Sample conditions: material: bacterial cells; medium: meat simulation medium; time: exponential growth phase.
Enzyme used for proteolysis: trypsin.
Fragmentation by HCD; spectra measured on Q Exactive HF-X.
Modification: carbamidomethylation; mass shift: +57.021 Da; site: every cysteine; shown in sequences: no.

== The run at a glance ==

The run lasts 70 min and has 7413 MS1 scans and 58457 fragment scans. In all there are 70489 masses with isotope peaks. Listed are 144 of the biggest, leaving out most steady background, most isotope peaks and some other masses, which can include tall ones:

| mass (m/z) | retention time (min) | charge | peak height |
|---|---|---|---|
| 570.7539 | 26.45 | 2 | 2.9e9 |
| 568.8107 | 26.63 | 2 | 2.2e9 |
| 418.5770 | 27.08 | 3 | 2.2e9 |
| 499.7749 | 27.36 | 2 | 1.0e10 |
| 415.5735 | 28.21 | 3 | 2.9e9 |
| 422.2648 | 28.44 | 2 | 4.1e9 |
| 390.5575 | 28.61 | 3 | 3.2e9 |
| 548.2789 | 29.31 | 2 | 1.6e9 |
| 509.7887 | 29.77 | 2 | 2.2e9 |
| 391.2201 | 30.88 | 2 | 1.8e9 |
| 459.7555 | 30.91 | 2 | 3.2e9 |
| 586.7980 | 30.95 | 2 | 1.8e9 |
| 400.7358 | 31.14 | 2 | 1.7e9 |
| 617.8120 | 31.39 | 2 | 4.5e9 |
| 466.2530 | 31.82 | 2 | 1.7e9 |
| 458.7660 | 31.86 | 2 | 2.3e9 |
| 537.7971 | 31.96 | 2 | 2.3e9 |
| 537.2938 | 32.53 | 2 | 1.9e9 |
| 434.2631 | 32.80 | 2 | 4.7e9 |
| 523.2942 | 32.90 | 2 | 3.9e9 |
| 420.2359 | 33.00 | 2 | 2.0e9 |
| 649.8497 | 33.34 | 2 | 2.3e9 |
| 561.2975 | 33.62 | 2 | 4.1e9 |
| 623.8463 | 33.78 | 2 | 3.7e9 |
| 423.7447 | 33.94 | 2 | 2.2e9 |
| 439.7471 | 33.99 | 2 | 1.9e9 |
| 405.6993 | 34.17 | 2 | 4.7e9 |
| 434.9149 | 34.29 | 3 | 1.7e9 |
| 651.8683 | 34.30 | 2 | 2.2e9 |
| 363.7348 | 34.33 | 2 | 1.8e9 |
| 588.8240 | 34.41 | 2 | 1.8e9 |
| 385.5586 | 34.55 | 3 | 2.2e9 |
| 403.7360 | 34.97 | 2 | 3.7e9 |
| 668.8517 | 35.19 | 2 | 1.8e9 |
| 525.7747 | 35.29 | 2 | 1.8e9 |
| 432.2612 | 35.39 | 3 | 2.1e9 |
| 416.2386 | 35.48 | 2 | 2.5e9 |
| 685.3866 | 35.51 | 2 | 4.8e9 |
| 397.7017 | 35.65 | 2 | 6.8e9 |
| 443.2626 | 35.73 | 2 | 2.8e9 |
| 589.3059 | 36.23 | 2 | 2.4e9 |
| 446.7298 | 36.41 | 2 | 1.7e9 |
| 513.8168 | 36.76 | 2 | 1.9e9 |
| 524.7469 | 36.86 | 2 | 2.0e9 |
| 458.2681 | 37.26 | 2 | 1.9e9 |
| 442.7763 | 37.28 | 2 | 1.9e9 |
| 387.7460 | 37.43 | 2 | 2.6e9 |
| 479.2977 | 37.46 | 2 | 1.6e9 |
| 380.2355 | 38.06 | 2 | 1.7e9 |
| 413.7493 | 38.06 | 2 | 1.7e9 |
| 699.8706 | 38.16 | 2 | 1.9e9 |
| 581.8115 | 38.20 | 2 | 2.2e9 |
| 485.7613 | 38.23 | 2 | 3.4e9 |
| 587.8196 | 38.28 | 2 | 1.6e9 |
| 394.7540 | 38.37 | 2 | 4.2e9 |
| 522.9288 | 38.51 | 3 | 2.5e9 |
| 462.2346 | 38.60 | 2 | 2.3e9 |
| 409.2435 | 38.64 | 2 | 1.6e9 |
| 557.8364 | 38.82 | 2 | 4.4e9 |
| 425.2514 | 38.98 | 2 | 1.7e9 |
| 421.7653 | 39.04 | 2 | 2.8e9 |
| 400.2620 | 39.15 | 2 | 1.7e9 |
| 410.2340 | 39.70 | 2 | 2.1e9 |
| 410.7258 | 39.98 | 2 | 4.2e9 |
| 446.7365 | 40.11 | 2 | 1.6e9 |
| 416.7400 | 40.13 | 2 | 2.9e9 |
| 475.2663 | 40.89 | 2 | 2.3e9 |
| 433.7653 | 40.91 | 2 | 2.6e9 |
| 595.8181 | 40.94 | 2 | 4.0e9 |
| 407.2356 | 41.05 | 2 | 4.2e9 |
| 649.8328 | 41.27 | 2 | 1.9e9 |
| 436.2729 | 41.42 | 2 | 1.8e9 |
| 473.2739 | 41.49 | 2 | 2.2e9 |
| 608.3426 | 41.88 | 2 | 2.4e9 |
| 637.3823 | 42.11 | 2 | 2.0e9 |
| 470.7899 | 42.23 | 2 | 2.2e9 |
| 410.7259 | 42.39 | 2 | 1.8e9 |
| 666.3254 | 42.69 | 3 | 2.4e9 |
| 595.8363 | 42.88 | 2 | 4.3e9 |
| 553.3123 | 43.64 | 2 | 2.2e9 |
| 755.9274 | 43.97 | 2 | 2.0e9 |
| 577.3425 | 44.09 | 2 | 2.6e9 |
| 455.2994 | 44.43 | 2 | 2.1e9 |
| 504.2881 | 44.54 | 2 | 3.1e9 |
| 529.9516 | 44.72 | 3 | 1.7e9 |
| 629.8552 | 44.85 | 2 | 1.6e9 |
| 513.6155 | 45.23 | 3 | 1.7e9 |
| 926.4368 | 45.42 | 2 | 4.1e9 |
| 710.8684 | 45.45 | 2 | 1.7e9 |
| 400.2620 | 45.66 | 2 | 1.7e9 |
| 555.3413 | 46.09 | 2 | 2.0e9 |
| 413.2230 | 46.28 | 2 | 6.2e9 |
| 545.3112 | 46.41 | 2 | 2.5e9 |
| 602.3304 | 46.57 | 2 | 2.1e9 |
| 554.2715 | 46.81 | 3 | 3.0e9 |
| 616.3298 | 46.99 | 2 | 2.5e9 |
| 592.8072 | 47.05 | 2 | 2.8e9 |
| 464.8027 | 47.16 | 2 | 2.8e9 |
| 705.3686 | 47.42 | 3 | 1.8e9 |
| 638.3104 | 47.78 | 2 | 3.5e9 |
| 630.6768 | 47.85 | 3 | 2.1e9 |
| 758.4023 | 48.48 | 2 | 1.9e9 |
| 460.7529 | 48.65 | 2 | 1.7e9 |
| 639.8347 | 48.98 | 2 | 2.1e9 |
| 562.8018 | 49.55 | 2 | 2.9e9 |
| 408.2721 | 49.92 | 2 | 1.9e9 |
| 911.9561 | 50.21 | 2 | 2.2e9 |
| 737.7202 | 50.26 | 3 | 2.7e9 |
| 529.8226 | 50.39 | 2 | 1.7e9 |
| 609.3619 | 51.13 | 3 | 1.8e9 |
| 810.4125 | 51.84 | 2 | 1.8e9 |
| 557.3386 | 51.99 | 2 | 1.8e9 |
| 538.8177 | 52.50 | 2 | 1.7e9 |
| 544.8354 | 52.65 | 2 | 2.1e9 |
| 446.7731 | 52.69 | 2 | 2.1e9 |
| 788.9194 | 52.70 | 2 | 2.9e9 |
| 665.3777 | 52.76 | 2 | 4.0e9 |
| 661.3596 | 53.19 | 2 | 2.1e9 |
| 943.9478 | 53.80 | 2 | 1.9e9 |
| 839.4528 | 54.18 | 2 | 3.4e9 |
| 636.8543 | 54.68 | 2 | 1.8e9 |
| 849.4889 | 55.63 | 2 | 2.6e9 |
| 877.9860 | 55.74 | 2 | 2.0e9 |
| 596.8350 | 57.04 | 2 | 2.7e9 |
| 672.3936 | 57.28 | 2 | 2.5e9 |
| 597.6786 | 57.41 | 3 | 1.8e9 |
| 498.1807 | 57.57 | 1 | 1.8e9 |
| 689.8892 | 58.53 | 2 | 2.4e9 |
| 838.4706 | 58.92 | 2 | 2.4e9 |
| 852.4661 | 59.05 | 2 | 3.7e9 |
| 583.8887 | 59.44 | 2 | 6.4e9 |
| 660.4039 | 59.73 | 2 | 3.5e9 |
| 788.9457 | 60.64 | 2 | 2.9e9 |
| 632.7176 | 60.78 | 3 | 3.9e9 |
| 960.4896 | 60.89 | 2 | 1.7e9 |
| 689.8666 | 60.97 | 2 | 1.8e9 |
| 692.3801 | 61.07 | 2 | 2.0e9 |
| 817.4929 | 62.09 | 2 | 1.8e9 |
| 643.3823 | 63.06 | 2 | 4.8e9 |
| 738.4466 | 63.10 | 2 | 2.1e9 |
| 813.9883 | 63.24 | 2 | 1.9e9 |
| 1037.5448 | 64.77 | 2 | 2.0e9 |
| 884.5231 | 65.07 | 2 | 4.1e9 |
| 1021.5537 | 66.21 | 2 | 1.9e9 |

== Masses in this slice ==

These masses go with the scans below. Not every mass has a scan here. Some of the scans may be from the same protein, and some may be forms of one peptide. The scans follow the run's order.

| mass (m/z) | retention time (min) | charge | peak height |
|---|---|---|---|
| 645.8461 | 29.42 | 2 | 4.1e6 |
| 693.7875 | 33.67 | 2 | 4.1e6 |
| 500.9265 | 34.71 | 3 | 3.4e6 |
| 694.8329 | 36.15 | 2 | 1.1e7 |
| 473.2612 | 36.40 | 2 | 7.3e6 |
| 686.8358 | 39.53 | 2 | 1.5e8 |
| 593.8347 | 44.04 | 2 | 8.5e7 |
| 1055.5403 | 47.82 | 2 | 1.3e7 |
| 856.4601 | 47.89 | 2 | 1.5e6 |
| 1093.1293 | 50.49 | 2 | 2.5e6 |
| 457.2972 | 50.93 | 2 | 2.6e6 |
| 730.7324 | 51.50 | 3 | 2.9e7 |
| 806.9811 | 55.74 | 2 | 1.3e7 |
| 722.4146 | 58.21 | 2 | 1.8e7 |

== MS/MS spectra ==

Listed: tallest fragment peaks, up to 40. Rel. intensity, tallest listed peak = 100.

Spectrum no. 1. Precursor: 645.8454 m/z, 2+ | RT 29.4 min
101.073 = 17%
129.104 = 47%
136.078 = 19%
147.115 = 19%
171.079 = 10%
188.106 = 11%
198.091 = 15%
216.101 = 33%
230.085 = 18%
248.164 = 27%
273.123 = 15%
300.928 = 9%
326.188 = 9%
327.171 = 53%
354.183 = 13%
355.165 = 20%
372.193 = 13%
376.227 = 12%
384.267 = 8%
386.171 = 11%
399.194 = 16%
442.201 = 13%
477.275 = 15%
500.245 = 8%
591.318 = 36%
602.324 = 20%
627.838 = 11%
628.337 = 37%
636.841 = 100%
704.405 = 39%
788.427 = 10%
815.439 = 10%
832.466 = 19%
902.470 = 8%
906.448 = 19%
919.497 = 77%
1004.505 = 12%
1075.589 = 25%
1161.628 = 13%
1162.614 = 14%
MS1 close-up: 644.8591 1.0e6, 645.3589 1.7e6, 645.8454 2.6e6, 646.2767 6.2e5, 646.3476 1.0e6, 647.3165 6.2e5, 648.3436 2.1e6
Proposed peptide: QSGVSQLNTGATK (confidence 99%)
Protein: DUF3533 domain-containing protein (CNY62_10270, A0A291C051)
Fragment ions: {"101.073": "a1", "129.104": "y1-H2O", "147.115": "y1", "188.106": "a2", "198.091": "b2-H2O", "216.101": "b2", "248.164": "y2", "273.123": "b3", "354.183": "b4-H2O", "355.165": "b4-NH3", "372.193": "b4", "376.227": "y4", "442.201": "b5-NH3", "477.275": "y5", "591.318": "y6", "636.841": "parent-H2O²⁺", "704.405": "y7", "815.439": "y8-NH3", "832.466": "y8", "902.470": "y9-NH3", "919.497": "y9", "1075.589": "y11", "1162.614": "y12"}

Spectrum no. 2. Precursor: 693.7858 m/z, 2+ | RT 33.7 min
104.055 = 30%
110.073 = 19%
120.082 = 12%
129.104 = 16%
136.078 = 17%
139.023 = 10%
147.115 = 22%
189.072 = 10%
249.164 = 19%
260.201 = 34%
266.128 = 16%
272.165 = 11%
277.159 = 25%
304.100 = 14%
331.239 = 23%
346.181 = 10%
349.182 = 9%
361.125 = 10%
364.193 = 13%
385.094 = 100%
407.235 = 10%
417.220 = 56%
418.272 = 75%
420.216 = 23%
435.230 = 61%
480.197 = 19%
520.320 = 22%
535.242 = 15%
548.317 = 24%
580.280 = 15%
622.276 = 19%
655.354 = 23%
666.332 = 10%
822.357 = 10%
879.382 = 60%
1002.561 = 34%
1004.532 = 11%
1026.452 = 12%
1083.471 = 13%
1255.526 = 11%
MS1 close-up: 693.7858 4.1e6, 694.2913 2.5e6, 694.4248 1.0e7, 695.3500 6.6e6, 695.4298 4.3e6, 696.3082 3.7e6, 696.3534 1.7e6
Proposed peptide: MGDGFGEASN[+0.9840]ASDK (confidence 99%)
Protein: DUF3533 domain-containing protein (CNY62_10270, A0A291C051)
Fragment ions: {"104.055": "immonium M", "120.082": "immonium F", "129.104": "y1-H2O", "147.115": "y1", "189.072": "b2", "304.100": "b3", "361.125": "b4", "420.216": "y4", "535.242": "y5", "622.276": "y6", "822.357": "y8", "879.382": "y9", "1026.452": "y10", "1083.471": "y11", "1255.526": "y13"}

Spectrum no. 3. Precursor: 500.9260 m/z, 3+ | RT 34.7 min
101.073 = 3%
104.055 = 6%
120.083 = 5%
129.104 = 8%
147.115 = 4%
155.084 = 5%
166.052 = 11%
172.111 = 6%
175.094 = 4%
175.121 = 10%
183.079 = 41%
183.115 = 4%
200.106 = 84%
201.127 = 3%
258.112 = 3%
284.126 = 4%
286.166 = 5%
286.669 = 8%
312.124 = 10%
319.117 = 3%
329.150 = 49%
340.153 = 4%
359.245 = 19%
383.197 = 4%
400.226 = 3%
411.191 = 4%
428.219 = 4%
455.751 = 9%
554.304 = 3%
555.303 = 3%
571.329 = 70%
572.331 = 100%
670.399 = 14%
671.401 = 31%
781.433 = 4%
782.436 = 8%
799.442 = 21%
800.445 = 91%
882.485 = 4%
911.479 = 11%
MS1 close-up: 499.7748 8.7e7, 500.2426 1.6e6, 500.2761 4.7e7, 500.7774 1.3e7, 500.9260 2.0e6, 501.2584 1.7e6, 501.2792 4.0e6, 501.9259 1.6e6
Proposed peptide: MADSTLTFQSGSKK (confidence 60%)
Protein: DUF3533 domain-containing protein (CNY62_10270, A0A291C051), if the peptide is right
Fragment ions: {"104.055": "immonium M", "120.083": "immonium F", "147.115": "y1", "201.127": "y4-H2O²⁺", "781.433": "y7", "882.485": "y8"}

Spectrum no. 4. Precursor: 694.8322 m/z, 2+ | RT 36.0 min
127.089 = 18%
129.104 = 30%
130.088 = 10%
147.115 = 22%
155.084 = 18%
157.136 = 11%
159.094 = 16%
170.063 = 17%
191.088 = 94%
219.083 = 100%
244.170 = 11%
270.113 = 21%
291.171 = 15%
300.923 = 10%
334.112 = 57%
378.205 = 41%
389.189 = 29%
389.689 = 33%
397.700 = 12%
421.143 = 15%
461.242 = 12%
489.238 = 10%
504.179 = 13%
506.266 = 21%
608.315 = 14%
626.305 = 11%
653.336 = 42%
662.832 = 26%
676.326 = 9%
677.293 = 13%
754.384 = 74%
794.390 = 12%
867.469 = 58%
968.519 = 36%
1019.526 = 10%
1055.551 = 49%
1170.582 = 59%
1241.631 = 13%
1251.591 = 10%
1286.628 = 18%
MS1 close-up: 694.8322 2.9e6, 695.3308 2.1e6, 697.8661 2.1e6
Proposed peptide: M[+15.9949]ADSTLTFQSGSK (confidence 99%)
Protein: DUF3533 domain-containing protein (CNY62_10270, A0A291C051)
Fragment ions: {"129.104": "y1-H2O", "130.088": "y1-NH3", "147.115": "y1", "155.084": "b2-CH4SO", "191.088": "a2", "219.083": "b2", "270.113": "b3-CH4SO", "291.171": "y3", "334.112": "b3", "378.205": "y4", "421.143": "b4", "489.238": "y5-NH3", "504.179": "b5-H2O", "506.266": "y5", "653.336": "y6", "662.832": "parent-CH4SO²⁺", "754.384": "y7", "867.469": "y8", "968.519": "y9", "1055.551": "y10", "1170.582": "y11"}

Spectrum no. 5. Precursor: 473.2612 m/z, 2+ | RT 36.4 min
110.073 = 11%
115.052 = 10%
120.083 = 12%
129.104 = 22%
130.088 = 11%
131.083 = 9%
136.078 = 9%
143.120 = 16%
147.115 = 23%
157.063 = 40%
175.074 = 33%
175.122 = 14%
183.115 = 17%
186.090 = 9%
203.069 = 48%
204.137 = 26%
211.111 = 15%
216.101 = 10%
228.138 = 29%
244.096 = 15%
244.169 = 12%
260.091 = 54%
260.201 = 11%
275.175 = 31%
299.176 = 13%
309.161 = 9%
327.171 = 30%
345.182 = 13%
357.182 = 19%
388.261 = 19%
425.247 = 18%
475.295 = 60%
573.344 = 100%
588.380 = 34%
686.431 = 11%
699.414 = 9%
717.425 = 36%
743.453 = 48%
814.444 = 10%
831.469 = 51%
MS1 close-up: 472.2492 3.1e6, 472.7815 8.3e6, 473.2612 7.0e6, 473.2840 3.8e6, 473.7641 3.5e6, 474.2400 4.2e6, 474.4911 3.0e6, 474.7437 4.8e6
Proposed peptide: SDGLGQLAGK (confidence 99%)
Protein: DUF3533 domain-containing protein (CNY62_10270, A0A291C051)
Fragment ions: {"129.104": "y1-H2O", "130.088": "y1-NH3", "147.115": "y1", "175.074": "a2", "186.090": "internal GQ", "203.069": "b2", "204.137": "y2", "228.138": "internal GLG", "260.091": "b3", "275.175": "y3", "299.176": "internal LGQ", "388.261": "y4", "573.344": "y6", "686.431": "y7", "743.453": "y8"}

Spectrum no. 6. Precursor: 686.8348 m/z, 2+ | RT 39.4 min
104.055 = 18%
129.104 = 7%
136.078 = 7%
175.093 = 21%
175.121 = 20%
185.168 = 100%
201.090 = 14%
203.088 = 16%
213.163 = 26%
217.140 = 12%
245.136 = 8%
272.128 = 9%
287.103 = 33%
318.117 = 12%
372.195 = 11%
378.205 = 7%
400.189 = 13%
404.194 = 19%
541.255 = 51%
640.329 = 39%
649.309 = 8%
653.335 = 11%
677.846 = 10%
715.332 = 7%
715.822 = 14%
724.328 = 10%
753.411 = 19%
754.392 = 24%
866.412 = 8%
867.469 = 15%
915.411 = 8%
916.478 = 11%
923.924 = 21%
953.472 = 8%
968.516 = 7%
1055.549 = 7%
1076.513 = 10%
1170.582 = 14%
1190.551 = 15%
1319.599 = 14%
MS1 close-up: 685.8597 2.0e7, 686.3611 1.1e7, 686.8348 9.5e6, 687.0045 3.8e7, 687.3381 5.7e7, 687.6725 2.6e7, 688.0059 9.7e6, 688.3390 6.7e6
Compared with scan 4, the neutral mass is about 15.99 Da lighter. Shared peaks include that scan's y4, y6, y7, y8, y9, y10 and y11. Shifted by that mass: scan 4's b2 to 203.088, b3 to 318.117.
Proposed peptide: MADSTLTFQSGSK (confidence 99%)
Protein: DUF3533 domain-containing protein (CNY62_10270, A0A291C051)
Fragment ions: {"104.055": "immonium M", "129.104": "y1-H2O", "175.093": "a2", "203.088": "b2", "318.117": "b3", "378.205": "y4", "653.335": "y6", "754.392": "y7", "867.469": "y8", "968.516": "y9", "1055.549": "y10", "1170.582": "y11"}

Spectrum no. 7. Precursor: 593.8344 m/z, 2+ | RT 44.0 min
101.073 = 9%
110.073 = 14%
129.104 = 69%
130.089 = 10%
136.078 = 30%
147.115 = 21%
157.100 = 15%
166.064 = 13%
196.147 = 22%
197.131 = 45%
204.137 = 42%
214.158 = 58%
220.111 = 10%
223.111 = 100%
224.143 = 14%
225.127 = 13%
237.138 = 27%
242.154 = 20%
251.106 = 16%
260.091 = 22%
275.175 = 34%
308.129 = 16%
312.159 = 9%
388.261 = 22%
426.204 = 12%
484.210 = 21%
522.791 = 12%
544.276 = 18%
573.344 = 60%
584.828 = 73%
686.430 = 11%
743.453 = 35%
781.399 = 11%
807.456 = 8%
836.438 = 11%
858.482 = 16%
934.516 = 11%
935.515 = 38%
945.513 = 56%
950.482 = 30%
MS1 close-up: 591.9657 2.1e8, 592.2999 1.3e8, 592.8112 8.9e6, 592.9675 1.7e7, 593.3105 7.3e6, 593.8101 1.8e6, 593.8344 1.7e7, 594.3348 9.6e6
Compared with scan 5, the neutral mass is about 241.15 Da heavier. Shared peaks include that scan's y1, y2, y3, y4, y6, y7 and y8.
Proposed peptide: QLSDGLGQLAGK (confidence 99%)
Protein: DUF3533 domain-containing protein (CNY62_10270, A0A291C051)
Fragment ions: {"101.073": "a1", "129.104": "y1-H2O", "130.089": "y1-NH3", "147.115": "y1", "204.137": "y2", "214.158": "a2", "224.143": "b2-H2O", "225.127": "b2-NH3", "242.154": "b2", "260.091": "internal SDG", "275.175": "y3", "312.159": "b3-NH3", "388.261": "y4", "426.204": "b4-H2O", "484.210": "b5-NH3", "573.344": "y6", "584.828": "parent-H2O²⁺", "686.430": "y7", "743.453": "y8", "781.399": "b8-H2O", "858.482": "y9", "945.513": "y10"}

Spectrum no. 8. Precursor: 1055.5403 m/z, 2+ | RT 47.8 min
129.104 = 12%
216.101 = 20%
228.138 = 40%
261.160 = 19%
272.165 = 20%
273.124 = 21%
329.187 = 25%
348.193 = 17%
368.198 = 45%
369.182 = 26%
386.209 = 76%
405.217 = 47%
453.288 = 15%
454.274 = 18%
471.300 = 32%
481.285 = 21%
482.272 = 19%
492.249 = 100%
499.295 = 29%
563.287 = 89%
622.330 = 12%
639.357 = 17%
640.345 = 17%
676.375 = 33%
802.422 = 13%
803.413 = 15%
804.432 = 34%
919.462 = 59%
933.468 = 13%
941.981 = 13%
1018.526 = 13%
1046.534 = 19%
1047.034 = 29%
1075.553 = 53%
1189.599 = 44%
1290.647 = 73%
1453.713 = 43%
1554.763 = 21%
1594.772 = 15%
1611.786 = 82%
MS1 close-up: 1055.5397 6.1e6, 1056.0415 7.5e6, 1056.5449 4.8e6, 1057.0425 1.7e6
Proposed peptide: LNTGIGTYTNGVDQLASGSNK (confidence 99%)
Protein: DUF3533 domain-containing protein (CNY62_10270, A0A291C051)
Fragment ions: {"129.104": "y1-H2O", "216.101": "internal NT", "228.138": "b2", "261.160": "y2", "272.165": "internal TGI", "273.124": "internal NTG", "329.187": "b3", "348.193": "y3", "368.198": "b4-H2O", "369.182": "b4-NH3", "386.209": "b4", "405.217": "y4", "471.300": "a5", "481.285": "b5-H2O", "482.272": "b5-NH3", "492.249": "y5", "499.295": "b5", "563.287": "y6", "639.357": "b7-H2O", "640.345": "b7-NH3", "676.375": "y7", "802.422": "b8-H2O", "803.413": "b8-NH3", "804.432": "y8", "919.462": "y9", "933.468": "y19-NH3²⁺", "941.981": "y19²⁺", "1018.526": "y10", "1046.534": "parent-H2O²⁺", "1047.034": "parent-NH3²⁺", "1075.553": "y11", "1189.599": "y12", "1290.647": "y13", "1453.713": "y14", "1554.763": "y15", "1594.772": "y16-NH3", "1611.786": "y16"}

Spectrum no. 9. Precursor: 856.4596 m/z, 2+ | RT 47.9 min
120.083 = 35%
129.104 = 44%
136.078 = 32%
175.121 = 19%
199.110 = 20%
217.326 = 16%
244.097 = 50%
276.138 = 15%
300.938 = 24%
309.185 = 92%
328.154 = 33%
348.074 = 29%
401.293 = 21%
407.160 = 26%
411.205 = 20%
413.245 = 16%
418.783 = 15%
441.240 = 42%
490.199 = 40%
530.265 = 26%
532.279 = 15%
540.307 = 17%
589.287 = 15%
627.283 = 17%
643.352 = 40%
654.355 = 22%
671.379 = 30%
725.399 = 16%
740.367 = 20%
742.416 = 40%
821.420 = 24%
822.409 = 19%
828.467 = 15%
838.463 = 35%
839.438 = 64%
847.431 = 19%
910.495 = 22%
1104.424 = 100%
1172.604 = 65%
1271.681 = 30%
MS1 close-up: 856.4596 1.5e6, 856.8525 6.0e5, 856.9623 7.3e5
Proposed peptide: TPELVDGINQLAEGQK (confidence 90%)
Protein: DUF3533 domain-containing protein (CNY62_10270, A0A291C051)
Fragment ions: {"129.104": "y1-H2O", "199.110": "b2", "328.154": "b3", "413.245": "a4", "441.240": "b4", "532.279": "y5", "540.307": "b5", "1172.604": "y11", "1271.681": "y12"}

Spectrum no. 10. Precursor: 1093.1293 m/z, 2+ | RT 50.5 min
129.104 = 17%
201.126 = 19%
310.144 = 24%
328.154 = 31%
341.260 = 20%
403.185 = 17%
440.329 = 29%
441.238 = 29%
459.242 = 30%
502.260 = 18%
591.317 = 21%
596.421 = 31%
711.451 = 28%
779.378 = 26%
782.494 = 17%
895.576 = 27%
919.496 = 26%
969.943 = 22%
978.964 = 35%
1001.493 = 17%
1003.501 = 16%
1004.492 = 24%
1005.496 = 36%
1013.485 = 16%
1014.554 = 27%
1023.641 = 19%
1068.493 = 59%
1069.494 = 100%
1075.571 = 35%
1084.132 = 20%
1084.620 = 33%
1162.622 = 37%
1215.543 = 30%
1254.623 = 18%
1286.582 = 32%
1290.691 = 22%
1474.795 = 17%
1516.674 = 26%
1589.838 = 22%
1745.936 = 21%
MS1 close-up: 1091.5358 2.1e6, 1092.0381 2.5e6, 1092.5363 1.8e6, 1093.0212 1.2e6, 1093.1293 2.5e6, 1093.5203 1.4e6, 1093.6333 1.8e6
Relative to scan 1, this peptide measures about 894.57 Da heavier. Recurring here: that scan's y6, y9 and y12.
Proposed peptide: KLVVGVDALQSGVSQLNTGATK (confidence 90%)
Protein: DUF3533 domain-containing protein (CNY62_10270, A0A291C051)
Fragment ions: {"129.104": "y1-H2O", "341.260": "b3", "440.329": "b4", "591.317": "y6", "596.421": "b6", "711.451": "b7", "782.494": "b8", "895.576": "b9", "919.496": "y9", "1023.641": "b10", "1084.132": "parent-H2O²⁺", "1084.620": "parent-NH3²⁺", "1162.622": "y12", "1290.691": "y13", "1474.795": "y15", "1589.838": "y16", "1745.936": "y18"}
Probably mixed in: SSVEVLDAEAIPEAM[+15.9949]TNAYR/2 at m/z 1091.54, with b4 403.185, b5 502.260, b10 1001.493, y9 1068.493

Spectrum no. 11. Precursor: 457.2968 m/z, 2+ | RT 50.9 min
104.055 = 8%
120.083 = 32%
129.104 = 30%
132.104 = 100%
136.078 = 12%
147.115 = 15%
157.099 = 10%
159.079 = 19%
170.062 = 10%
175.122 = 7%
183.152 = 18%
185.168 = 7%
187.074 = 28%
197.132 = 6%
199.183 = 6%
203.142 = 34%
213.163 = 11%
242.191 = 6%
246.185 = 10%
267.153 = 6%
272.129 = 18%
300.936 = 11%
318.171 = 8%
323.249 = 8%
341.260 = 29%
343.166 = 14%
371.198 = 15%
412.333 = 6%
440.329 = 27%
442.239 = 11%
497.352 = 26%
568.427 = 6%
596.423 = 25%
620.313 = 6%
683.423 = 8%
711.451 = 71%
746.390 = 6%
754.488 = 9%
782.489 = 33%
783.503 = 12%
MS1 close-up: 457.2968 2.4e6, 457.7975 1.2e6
Relative to scan 10, this peptide measures about 1271.66 Da lighter. Recurring here: that scan's b3, b4, b6, b7 and b8. Moved by the same mass: that scan's y16 to 318.171 (y3 here).
Proposed peptide: KLVVGVDAL (confidence 99%)
Protein: DUF3533 domain-containing protein (CNY62_10270, A0A291C051)
Fragment ions: {"129.104": "internal VG-CO", "132.104": "y1", "157.099": "internal VG", "159.079": "internal DA-CO", "185.168": "internal LV-CO", "187.074": "internal DA", "203.142": "y2", "213.163": "internal LV", "242.191": "b2", "272.129": "internal GVD", "318.171": "y3", "323.249": "b3-H2O", "341.260": "b3", "343.166": "internal GVDA", "371.198": "internal VGVD", "412.333": "a4", "440.329": "b4", "497.352": "b5", "568.427": "a6", "596.423": "b6", "711.451": "b7", "754.488": "a8", "782.489": "b8"}

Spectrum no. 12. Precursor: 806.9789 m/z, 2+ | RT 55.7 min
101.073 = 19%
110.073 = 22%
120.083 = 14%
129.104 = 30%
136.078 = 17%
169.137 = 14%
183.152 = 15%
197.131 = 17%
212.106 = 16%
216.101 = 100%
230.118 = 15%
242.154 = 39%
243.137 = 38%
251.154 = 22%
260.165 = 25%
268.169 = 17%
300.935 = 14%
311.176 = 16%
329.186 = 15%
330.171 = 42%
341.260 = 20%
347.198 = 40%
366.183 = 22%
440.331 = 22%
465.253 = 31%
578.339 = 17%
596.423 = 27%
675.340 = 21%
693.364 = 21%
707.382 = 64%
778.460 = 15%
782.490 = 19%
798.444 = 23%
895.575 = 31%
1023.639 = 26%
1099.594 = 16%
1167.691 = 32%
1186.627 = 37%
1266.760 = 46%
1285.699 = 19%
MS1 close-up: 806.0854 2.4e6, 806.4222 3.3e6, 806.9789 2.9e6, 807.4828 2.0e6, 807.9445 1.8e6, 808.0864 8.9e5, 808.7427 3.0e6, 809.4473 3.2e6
Against scan 10, the neutral mass is about 572.30 Da lighter. Recurring here: that scan's b3, b4, b6, b8, b9 and b10. Shifted by that mass: scan 10's y9 to 347.198 (y3 here).
Proposed peptide: KLVVGVDALQSGVSQL (confidence 99%)
Protein: DUF3533 domain-containing protein (CNY62_10270, A0A291C051)
Fragment ions: {"101.073": "immonium Q", "242.154": "y2-H2O", "243.137": "y2-NH3", "260.165": "y2", "329.186": "y3-H2O", "330.171": "y3-NH3", "341.260": "b3", "347.198": "y3", "440.331": "b4", "596.423": "b6", "782.490": "b8", "895.575": "b9", "1023.639": "b10", "1167.691": "b12", "1266.760": "b13"}

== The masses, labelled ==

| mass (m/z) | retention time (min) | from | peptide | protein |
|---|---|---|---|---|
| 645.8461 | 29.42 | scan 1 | QSGVSQLNTGATK | DUF3533 domain-containing protein (A0A291C051) |
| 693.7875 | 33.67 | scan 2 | MGDGFGEASN[+0.9840]ASDK | DUF3533 domain-containing protein (A0A291C051) |
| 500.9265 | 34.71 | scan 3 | MADSTLTFQSGSKK (uncertain) | DUF3533 domain-containing protein (A0A291C051), if the peptide is right |
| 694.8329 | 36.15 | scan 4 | M[+15.9949]ADSTLTFQSGSK | DUF3533 domain-containing protein (A0A291C051) |
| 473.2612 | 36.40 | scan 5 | SDGLGQLAGK | DUF3533 domain-containing protein (A0A291C051) |
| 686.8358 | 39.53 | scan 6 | MADSTLTFQSGSK | DUF3533 domain-containing protein (A0A291C051) |
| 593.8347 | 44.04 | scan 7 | QLSDGLGQLAGK | DUF3533 domain-containing protein (A0A291C051) |
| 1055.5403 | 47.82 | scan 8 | LNTGIGTYTNGVDQLASGSNK | DUF3533 domain-containing protein (A0A291C051) |
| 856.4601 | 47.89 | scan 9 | TPELVDGINQLAEGQK | DUF3533 domain-containing protein (A0A291C051) |
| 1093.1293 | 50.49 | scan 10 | KLVVGVDALQSGVSQLNTGATK | DUF3533 domain-containing protein (A0A291C051) |
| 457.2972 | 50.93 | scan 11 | KLVVGVDAL | DUF3533 domain-containing protein (A0A291C051) |
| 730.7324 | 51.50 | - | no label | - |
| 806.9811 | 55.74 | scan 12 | KLVVGVDALQSGVSQL | DUF3533 domain-containing protein (A0A291C051) |
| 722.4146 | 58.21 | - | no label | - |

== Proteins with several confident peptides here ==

- Scans 1, 2, 4, 5, 6, 7, 8, 9, 10, 11 and 12: 10 peptides of DUF3533 domain-containing protein (CNY62_10270, A0A291C051). These scans cover residues 177-190, 212-267 and 316-343 of its 939 residues. Scan 3 may belong here too.